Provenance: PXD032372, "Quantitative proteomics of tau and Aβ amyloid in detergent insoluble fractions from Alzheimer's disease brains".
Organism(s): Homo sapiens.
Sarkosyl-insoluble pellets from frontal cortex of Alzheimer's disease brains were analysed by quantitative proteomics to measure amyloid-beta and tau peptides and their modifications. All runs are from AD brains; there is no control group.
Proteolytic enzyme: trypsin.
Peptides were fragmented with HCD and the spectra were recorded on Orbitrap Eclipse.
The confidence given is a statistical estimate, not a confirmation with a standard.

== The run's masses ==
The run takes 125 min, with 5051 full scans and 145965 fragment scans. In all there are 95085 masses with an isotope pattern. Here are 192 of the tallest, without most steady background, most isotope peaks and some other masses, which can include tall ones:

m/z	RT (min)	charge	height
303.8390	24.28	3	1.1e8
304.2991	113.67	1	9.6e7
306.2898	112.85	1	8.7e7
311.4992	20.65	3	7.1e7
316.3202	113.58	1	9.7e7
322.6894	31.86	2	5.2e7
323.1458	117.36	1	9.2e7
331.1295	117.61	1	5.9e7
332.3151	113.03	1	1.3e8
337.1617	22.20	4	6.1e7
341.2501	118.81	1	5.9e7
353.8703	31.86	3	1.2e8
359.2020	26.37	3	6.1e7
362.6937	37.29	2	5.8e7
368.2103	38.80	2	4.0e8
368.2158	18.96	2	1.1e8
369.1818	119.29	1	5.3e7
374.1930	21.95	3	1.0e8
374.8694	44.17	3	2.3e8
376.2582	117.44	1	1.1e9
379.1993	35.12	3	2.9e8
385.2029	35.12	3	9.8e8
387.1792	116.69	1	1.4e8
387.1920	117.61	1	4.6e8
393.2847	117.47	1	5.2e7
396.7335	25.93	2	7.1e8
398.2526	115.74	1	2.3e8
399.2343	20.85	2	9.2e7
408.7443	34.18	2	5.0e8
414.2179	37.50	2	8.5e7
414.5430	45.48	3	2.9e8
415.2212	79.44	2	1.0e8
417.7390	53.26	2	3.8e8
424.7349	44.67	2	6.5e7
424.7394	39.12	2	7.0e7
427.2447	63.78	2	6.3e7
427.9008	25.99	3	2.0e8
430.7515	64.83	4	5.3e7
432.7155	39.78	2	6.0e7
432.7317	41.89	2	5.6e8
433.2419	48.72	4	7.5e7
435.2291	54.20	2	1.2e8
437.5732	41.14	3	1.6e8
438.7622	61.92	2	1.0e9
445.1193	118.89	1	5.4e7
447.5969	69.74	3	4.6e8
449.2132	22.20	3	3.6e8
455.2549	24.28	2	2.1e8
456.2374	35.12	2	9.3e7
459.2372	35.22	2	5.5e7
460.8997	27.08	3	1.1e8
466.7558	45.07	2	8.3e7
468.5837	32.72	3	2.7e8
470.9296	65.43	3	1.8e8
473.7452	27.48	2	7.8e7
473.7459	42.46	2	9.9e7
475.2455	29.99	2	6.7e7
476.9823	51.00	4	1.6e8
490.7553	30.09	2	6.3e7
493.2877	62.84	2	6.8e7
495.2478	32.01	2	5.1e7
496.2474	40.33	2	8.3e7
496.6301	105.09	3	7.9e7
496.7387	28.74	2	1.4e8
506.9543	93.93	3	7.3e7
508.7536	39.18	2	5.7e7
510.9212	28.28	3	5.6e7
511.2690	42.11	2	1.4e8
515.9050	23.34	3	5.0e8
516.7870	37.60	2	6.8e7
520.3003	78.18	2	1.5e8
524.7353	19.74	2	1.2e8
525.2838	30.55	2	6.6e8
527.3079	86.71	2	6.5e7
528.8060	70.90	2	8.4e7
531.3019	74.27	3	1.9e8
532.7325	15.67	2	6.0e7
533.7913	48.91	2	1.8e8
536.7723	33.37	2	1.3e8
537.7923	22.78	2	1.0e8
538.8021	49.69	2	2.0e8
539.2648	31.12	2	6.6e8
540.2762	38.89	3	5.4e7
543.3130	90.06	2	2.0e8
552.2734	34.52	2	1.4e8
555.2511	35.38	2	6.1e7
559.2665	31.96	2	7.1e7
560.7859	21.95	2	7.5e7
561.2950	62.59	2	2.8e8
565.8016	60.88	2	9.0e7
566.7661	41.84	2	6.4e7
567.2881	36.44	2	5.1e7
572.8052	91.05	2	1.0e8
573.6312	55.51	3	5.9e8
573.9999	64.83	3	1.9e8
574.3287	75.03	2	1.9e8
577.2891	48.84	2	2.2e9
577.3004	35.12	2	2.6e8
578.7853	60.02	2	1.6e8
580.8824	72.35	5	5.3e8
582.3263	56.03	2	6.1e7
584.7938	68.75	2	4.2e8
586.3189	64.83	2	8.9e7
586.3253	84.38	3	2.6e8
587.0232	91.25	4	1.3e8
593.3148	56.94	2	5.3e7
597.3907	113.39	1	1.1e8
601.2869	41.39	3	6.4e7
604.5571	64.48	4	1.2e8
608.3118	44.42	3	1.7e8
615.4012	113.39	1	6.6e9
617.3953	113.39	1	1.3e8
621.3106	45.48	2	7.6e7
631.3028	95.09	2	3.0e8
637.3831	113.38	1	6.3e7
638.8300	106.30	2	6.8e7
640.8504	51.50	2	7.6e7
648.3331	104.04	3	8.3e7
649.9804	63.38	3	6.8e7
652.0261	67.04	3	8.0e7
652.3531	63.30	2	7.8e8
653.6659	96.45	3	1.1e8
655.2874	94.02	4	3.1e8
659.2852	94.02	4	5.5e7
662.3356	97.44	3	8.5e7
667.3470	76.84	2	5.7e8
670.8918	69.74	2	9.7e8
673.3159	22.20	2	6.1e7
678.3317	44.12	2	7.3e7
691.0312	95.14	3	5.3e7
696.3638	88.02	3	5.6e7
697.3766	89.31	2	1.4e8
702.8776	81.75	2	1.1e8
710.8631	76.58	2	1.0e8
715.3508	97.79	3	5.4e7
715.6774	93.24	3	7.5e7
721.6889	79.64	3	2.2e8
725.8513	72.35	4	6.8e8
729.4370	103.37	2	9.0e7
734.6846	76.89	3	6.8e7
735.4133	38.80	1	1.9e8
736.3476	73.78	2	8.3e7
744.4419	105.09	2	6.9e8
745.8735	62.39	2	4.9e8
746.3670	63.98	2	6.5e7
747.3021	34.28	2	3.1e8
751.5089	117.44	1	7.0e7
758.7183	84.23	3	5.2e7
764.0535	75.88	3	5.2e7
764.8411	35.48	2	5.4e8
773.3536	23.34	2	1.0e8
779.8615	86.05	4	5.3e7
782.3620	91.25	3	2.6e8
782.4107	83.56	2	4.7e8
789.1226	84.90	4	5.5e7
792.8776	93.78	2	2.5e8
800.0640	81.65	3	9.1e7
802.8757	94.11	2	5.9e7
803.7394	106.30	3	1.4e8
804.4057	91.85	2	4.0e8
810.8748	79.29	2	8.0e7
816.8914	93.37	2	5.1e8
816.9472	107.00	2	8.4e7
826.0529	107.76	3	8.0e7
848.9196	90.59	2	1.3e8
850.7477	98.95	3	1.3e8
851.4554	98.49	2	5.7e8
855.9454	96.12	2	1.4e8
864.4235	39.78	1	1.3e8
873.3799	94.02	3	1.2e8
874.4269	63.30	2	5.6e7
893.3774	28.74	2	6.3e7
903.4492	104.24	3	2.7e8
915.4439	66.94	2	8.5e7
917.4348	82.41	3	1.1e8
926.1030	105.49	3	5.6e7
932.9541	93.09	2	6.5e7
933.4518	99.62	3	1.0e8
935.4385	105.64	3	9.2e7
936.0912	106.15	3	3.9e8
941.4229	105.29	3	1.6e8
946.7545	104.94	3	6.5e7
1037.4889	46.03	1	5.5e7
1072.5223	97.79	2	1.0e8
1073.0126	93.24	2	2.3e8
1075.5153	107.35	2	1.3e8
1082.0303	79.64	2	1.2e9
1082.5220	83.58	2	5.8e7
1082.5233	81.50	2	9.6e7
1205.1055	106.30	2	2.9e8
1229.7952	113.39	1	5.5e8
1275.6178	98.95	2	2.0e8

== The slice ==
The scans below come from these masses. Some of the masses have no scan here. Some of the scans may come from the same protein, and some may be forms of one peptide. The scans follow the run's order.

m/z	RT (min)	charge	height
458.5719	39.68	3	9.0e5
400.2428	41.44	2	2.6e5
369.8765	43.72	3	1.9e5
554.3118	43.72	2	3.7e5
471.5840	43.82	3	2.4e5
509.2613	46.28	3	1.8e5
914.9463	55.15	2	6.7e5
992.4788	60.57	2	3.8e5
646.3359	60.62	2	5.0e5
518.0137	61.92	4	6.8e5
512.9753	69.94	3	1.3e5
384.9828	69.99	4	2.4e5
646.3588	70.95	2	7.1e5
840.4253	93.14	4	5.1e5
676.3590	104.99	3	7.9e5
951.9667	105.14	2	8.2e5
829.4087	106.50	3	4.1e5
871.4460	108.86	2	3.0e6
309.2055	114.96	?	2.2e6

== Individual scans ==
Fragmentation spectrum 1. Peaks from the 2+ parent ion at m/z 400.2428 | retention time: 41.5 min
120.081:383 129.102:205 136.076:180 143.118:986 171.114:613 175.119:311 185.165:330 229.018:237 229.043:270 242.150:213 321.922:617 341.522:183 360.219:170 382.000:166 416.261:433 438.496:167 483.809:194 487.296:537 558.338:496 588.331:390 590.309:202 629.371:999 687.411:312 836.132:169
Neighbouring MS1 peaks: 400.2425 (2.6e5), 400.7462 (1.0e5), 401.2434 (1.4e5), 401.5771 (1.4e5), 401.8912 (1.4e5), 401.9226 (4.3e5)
Fragment ions: 143.118 (a2) | 171.114 (b2) | 175.119 (y1) | 242.150 (b3) | 416.261 (y4) | 487.296 (y5) | 558.338 (y6) | 629.371 (y7)
Ranking:
1. LGAAAAGLR 98%

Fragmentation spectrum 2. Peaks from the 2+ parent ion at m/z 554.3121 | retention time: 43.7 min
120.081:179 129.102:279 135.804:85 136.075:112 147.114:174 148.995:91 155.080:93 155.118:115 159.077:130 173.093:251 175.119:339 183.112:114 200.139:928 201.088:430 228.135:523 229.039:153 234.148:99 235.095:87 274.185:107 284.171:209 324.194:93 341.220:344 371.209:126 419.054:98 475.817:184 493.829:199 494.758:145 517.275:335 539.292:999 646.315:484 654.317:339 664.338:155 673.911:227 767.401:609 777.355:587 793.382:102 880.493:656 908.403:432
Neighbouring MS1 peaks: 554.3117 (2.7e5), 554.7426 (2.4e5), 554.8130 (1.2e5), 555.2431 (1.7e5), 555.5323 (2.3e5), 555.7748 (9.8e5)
Fragment ions: 129.102 (y1-18) | 147.114 (y1) | 159.077 (int. AS) | 200.139 (a2) | 228.135 (b2) | 284.171 (y2) | 324.194 (b3-17) | 341.220 (b3) | 371.209 (y3) | 539.292 (y5) | 654.317 (y6) | 767.401 (y7) | 880.493 (y8)
Ranking:
1. NLLLDPASHK 99%
Probable co-eluting peptide: AEMMELNDR, charge 2, m/z 554.74; its peaks: 175.119 (y1) | 201.088 (b2) | 517.275 (y4) | 646.315 (y5) | 777.355 (y6) | 908.403 (y7)

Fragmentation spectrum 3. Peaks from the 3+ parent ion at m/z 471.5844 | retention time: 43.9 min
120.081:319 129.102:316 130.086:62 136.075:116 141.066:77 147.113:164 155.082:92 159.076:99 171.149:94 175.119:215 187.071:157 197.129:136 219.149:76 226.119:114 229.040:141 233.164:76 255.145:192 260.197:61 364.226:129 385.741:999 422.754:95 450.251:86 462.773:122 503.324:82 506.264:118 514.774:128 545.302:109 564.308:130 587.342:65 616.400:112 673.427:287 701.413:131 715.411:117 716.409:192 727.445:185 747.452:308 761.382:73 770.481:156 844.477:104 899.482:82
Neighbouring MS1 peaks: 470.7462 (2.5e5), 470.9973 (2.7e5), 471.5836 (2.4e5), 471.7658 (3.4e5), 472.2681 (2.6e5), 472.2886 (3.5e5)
Fragment ions: 159.076 (a2) | 175.119 (y1) | 187.071 (b2) | 364.226 (y6^2) | 450.251 (y8^2) | 506.264 (y9-17^2) | 514.774 (y9^2) | 564.308 (y10^2) | 727.445 (y6) | 899.482 (y8)
Ranking:
1. GEVVEGDPDKVLR 99%

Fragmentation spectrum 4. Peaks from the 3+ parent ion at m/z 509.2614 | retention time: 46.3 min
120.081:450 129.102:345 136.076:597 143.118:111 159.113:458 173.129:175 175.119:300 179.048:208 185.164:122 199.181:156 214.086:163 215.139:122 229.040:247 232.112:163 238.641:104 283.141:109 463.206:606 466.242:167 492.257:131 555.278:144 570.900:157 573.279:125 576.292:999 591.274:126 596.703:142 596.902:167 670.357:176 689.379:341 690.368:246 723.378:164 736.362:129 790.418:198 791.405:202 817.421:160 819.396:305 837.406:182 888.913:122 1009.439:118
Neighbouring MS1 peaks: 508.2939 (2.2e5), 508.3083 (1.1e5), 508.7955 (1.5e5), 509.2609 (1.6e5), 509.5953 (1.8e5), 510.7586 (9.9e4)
Fragment ions: 136.076 (immonium Y) | 175.119 (y1) | 215.139 (int. TI) | 232.112 (y3^2) | 463.206 (y3) | 555.278 (b5-18) | 573.279 (b5) | 576.292 (y4) | 689.379 (y5) | 736.362 (b6) | 790.418 (y6) | 819.396 (b7-18) | 837.406 (b7)
Ranking:
1. KVEESYTILC[+57.0215]QR 99%

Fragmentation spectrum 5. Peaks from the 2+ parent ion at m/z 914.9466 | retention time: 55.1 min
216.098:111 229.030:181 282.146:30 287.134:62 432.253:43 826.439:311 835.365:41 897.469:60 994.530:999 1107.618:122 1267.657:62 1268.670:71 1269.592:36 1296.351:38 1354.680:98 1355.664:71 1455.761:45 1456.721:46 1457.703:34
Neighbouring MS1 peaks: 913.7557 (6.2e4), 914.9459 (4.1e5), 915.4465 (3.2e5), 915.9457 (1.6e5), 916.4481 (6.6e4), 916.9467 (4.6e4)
Fragment ions: 216.098 (b2) | 287.134 (b3) | 432.253 (y4) | 826.439 (y8) | 835.365 (b8) | 897.469 (y9) | 994.530 (y10) | 1107.618 (y11) | 1267.657 (y12) | 1268.670 (y12 13C) | 1354.680 (y13)
Ranking:
1. SQASTSC[+57.0215]LPAPPAESVAR 99%

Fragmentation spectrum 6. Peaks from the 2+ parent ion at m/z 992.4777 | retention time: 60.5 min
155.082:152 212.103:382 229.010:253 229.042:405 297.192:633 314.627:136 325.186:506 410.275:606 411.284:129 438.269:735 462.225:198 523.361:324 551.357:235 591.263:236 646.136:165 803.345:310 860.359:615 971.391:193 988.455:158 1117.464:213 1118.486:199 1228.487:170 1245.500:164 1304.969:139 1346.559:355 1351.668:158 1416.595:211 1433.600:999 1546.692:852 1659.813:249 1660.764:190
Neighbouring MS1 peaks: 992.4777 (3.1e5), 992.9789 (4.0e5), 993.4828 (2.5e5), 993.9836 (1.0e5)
Fragment ions: 155.082 (b2) | 212.103 (b3) | 297.192 (a4) | 325.186 (b4) | 410.275 (a5) | 438.269 (b5) | 462.225 (y4) | 523.361 (a6) | 551.357 (b6) | 591.263 (y5) | 803.345 (y7) | 860.359 (y8) | 971.391 (y9-17) | 1117.464 (y10) | 1228.487 (y11-17) | 1245.500 (y11) | 1346.559 (y12) | 1416.595 (y13-17) | 1433.600 (y13) | 1546.692 (y14)
Ranking:
1. GPGLIISTQEQGPDEGEEK 99%

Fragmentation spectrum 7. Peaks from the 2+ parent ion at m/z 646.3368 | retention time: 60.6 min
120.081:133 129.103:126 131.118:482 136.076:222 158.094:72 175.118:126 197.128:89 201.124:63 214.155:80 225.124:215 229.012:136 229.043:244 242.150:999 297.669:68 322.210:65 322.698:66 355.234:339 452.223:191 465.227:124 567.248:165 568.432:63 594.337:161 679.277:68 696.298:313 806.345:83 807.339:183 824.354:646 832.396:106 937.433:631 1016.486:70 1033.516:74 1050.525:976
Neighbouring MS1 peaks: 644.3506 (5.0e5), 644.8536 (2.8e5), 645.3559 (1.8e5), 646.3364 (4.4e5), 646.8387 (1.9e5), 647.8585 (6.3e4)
Fragment ions: 136.076 (immonium Y) | 158.094 (y1-17) | 175.118 (y1) | 214.155 (a2) | 225.124 (b2-17) | 242.150 (b2) | 355.234 (b3) | 452.223 (y3) | 567.248 (y4) | 679.277 (y5-17) | 696.298 (y5) | 806.345 (y6-18) | 807.339 (y6-17) | 824.354 (y6) | 937.433 (y7) | 1050.525 (y8)
Ranking:
1. LQLLQEDYNR 99%

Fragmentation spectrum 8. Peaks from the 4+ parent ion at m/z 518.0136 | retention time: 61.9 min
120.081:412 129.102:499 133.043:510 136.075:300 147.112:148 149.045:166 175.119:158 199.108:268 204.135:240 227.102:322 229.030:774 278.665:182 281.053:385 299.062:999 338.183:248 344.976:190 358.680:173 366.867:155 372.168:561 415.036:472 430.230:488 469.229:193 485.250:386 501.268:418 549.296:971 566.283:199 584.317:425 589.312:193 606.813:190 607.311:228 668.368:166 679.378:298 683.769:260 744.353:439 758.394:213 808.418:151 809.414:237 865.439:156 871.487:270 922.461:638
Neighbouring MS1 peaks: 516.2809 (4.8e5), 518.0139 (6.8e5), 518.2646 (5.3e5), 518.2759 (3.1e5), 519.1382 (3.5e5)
Fragment ions: 129.102 (y1-18) | 133.043 (immonium C(cam)) | 136.075 (immonium Y) | 147.112 (y1) | 204.135 (y2) | 372.168 (b3) | 430.230 (y4) | 469.229 (int. PELE) | 485.250 (b4) | 501.268 (y5) | 549.296 (y10^2) | 584.317 (b5) | 606.813 (y11^2) | 607.311 (y11^2 13C) | 744.353 (b6) | 758.394 (y7) | 871.487 (y8)
Ranking:
1. AYHLVC[+57.0215]LDPELEKAPEGK 99%
Probable co-eluting peptide: LGGEILDYR, charge 2, m/z 518.28; its peaks: 175.119 (y1) | 338.183 (y2) | 679.378 (y5) | 808.418 (y6) | 865.439 (y7) | 922.461 (y8)

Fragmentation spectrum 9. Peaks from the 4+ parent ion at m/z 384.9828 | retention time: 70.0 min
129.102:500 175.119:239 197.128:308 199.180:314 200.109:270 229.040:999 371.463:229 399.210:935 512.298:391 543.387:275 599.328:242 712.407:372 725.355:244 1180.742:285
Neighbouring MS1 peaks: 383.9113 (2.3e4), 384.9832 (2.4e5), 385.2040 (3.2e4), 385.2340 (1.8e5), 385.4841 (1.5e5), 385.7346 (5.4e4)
Fragment ions: 175.119 (y1) | 199.180 (a2) | 200.109 (y3^2) | 399.210 (y3) | 512.298 (y4) | 712.407 (y6)
Ranking:
1. ILDKLELSLIHSR 90%

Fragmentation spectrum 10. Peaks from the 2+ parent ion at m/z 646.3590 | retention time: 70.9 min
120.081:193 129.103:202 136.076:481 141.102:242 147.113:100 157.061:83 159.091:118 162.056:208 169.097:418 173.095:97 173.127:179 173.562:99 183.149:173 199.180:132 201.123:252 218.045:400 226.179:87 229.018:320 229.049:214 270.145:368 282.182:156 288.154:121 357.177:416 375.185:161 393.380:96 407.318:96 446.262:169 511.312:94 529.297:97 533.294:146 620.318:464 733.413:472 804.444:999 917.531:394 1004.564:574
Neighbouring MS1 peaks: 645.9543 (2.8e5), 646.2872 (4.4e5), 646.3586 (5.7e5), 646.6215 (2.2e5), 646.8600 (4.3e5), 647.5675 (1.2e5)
Fragment ions: 129.103 (y1-18) | 147.113 (y1) | 157.061 (b2-18) | 173.127 (int. SL-28) | 201.123 (int. SL) | 270.145 (b3-18) | 288.154 (b3) | 357.177 (b4-18) | 375.185 (b4) | 446.262 (y4) | 533.294 (y5) | 620.318 (y6) | 733.413 (y7) | 804.444 (y8) | 917.531 (y9) | 1004.564 (y10)
Ranking:
1. SSLSIALSSGLEK 99%

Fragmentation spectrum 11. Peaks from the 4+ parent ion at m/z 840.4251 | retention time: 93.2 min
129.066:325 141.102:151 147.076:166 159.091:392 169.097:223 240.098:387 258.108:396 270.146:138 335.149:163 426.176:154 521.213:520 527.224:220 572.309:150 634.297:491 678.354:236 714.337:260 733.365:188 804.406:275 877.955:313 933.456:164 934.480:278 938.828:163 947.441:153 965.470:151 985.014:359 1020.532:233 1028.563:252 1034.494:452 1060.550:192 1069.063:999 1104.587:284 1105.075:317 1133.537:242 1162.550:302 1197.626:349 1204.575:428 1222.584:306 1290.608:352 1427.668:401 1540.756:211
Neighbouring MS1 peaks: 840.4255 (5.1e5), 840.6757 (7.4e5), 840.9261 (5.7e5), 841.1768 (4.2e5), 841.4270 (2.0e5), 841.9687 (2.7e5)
Fragment ions: 141.102 (int. AP-28) | 159.091 (immonium W) | 169.097 (int. AP) | 240.098 (b2-18) | 258.108 (b2) | 270.146 (int. PAT) | 335.149 (y2) | 426.176 (b3-18) | 521.213 (y4) | 527.224 (b4-18) | 634.297 (y5) | 714.337 (y12^2) | 733.365 (y6) | 804.406 (y7) | 877.955 (y15^2) | 933.456 (y8) | 934.480 (y16^2) | 938.828 (y26^3) | 947.441 (b8-18) | 985.014 (y17^2) | 1020.532 (y18^2) | 1034.494 (y9) | 1060.550 (y19-17^2) | 1069.063 (y19^2) | 1104.587 (y20^2) | 1133.537 (b10-18) | 1162.550 (y10) | 1197.626 (y22^2) | 1204.575 (b11-18) | 1222.584 (b11) | 1290.608 (y11) | 1427.668 (y12) | 1540.756 (y13)
Ranking:
1. EQWTPSHVSVAPATLTILHQQTEAVLGEC[+57.0215]R 99%

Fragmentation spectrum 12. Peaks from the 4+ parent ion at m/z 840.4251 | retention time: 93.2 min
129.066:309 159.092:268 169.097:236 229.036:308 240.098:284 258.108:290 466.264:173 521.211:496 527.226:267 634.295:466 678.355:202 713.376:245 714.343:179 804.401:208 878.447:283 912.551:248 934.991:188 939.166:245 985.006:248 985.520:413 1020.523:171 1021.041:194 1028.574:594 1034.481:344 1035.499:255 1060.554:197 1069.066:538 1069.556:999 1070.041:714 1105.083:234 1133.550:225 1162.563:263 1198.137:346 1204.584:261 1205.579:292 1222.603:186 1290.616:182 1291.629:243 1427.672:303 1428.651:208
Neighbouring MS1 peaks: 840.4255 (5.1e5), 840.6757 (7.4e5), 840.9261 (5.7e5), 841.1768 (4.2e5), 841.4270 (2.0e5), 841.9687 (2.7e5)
The same precursor as scan 11 and at about the same time. Shared peaks include scan 11's y9, y10, y11, y12, y12^2, y17^2, y18^2 and y19^2.
Fragment ions: 159.092 (immonium W) | 169.097 (int. AP) | 240.098 (b2-18) | 258.108 (b2) | 521.211 (y4) | 527.226 (b4-18) | 634.295 (y5) | 714.343 (y12^2) | 804.401 (y7) | 985.006 (y17^2) | 1020.523 (y18^2) | 1034.481 (y9) | 1060.554 (y19-17^2) | 1069.066 (y19^2) | 1133.550 (b10-18) | 1162.563 (y10) | 1204.584 (b11-18) | 1205.579 (b11-17) | 1222.603 (b11) | 1290.616 (y11) | 1291.629 (y11 13C) | 1427.672 (y12)
Ranking:
1. EQWTPSHVSVAPATLTILHQQTEAVLGEC[+57.0215]R 90%

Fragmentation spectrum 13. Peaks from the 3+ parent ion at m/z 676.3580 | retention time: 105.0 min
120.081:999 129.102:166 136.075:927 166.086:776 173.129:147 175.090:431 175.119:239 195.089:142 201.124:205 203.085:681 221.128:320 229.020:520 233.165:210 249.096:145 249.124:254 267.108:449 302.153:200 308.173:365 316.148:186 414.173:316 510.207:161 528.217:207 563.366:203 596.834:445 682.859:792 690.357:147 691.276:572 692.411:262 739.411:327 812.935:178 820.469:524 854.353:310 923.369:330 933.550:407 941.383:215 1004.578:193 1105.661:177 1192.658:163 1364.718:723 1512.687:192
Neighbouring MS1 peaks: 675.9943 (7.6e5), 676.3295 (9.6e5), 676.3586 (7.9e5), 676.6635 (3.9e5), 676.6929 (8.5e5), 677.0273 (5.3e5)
Fragment ions: 120.081 (immonium F) | 173.129 (int. VT-28) | 175.090 (a2) | 175.119 (y1) | 201.124 (int. VT) | 203.085 (b2) | 221.128 (int. TF-28) | 249.124 (int. TF) | 302.153 (b3) | 563.366 (y4) | 596.834 (y10^2) | 682.859 (y12^2) | 692.411 (y5) | 739.411 (y13^2) | 812.935 (y14^2) | 820.469 (y6) | 933.550 (y7) | 1004.578 (y8) | 1192.658 (y10) | 1364.718 (y12)
Ranking:
1. MAVTFIGN[+0.9840]STAIQELFKR 98%

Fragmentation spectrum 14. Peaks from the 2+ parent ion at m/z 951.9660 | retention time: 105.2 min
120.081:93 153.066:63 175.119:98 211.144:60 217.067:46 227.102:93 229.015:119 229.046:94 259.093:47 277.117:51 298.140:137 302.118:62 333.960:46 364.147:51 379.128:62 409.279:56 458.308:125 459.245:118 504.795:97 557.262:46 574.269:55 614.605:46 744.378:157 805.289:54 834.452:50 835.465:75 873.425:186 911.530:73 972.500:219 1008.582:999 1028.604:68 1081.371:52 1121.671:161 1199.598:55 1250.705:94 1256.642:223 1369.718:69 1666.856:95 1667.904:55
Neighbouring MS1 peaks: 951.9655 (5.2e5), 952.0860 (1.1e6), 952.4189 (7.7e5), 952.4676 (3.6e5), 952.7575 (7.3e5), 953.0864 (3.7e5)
Fragment ions: 120.081 (immonium F) | 175.119 (y1) | 211.144 (int. LP) | 259.093 (b2) | 277.117 (int. FE) | 364.147 (int. SFE) | 458.308 (y4) | 504.795 (y10^2) | 911.530 (y9) | 1008.582 (y10) | 1121.671 (y11) | 1250.705 (y12)
Ranking:
1. EEC[+57.0215]SFELPPGALDGLLR 90%

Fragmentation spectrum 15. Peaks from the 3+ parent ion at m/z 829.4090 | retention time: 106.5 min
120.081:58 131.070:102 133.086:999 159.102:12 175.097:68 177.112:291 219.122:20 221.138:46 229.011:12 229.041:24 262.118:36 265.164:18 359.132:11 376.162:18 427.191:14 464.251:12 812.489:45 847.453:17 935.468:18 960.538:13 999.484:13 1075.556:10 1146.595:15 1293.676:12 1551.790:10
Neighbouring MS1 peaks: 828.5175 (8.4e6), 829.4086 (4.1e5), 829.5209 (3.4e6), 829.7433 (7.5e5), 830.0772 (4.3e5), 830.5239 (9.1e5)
Fragment ions: 120.081 (immonium F) | 262.118 (b2) | 359.132 (b3-17) | 376.162 (b3) | 847.453 (y7) | 935.468 (b8) | 960.538 (y8) | 999.484 (y17^2) | 1075.556 (y9) | 1146.595 (y10) | 1293.676 (y11)
Ranking:
1. FNNLEGFLEEFADISKEDQIK 90%

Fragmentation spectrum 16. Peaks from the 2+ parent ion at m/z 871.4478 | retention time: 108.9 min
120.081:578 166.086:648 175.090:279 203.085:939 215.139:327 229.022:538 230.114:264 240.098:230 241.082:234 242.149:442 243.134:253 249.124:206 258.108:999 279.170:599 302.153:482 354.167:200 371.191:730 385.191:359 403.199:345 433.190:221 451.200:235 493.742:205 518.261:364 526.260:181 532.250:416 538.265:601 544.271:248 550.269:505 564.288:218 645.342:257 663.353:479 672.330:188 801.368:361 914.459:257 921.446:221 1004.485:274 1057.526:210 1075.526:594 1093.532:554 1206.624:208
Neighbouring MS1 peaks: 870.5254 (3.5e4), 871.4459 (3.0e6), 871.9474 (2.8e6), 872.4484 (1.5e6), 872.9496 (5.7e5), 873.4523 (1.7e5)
Fragment ions: 120.081 (immonium F) | 166.086 (y1) | 175.090 (a2) | 203.085 (b2) | 215.139 (int. EL-28) | 230.114 (int. QE-28) | 240.098 (int. QE-18) | 242.149 (int. IQ) | 243.134 (int. EL) | 249.124 (int. TF) | 258.108 (int. QE) | 279.170 (y2) | 302.153 (b3) | 371.191 (int. IQE) | 385.191 (b4-18) | 403.199 (b4) | 518.261 (y4-18) | 550.269 (b5) | 645.342 (b6-18) | 663.353 (b6) | 921.446 (b9) | 1004.485 (b10-18) | 1075.526 (b11-18) | 1093.532 (b11) | 1206.624 (b12)
Ranking:
1. MAVTFIGNSTAIQELF 99%

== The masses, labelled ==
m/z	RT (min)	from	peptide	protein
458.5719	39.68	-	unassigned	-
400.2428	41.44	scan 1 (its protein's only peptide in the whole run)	LGAAAAGLR	SP7 (rests on one peptide)
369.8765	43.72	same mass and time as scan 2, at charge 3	NLLLDPASHK	MAP1S
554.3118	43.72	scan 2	NLLLDPASHK	MAP1S
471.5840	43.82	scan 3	GEVVEGDPDKVLR	TIMM44
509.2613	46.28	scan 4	KVEESYTILC[+57.0215]QR	ARHGEF12
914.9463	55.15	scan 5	SQASTSC[+57.0215]LPAPPAESVAR	APBB1
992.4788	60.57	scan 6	GPGLIISTQEQGPDEGEEK	APBB1
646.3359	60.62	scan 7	LQLLQEDYNR	ARHGEF12
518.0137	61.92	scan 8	AYHLVC[+57.0215]LDPELEKAPEGK	CHD5
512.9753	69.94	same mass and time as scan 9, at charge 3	ILDKLELSLIHSR	CHD5
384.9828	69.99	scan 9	ILDKLELSLIHSR	CHD5
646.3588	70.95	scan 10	SSLSIALSSGLEK	RAB11FIP5
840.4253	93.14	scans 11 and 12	EQWTPSHVSVAPATLTILHQQTEAVLGEC[+57.0215]R	APBB1
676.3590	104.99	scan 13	MAVTFIGN[+0.9840]STAIQELFKR	TUBB
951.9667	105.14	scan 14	EEC[+57.0215]SFELPPGALDGLLR	RAB11FIP5
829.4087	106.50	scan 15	FNNLEGFLEEFADISKEDQIK	CHD5 (or a close relative)
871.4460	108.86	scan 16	MAVTFIGNSTAIQELF	TUBB
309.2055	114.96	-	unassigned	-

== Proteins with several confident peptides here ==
- Scans 4 and 7: 2 peptides of Rho guanine nucleotide exchange factor 12 (ARHGEF12, Q9NZN5). These scans cover residues 220-229 and 1519-1530 of its 1544 residues.
- Scans 5, 6, 11 and 12: 3 peptides of Amyloid beta precursor protein binding family B member 1 (APBB1, O00213). These scans cover residues 134-152, 576-605 and 666-683 of its 710 residues.
- Scans 8, 9 and 15: 3 peptides of Chromodomain-helicase-DNA-binding protein 5 (CHD5, Q8TDI0). These scans cover residues 364-381, 898-918 and 1647-1659 of its 1954 residues. 1 of the peptides could also come from a close relative.
- Scans 10 and 14: 2 peptides of Rab11 family-interacting protein 5 (RAB11FIP5, Q9BXF6). These scans cover residues 71-87 and 546-558 of its 653 residues.
- Scans 13 and 16: 2 peptides of Tubulin beta chain (TUBB, P07437). These scans cover residues 363-380 of its 444 residues.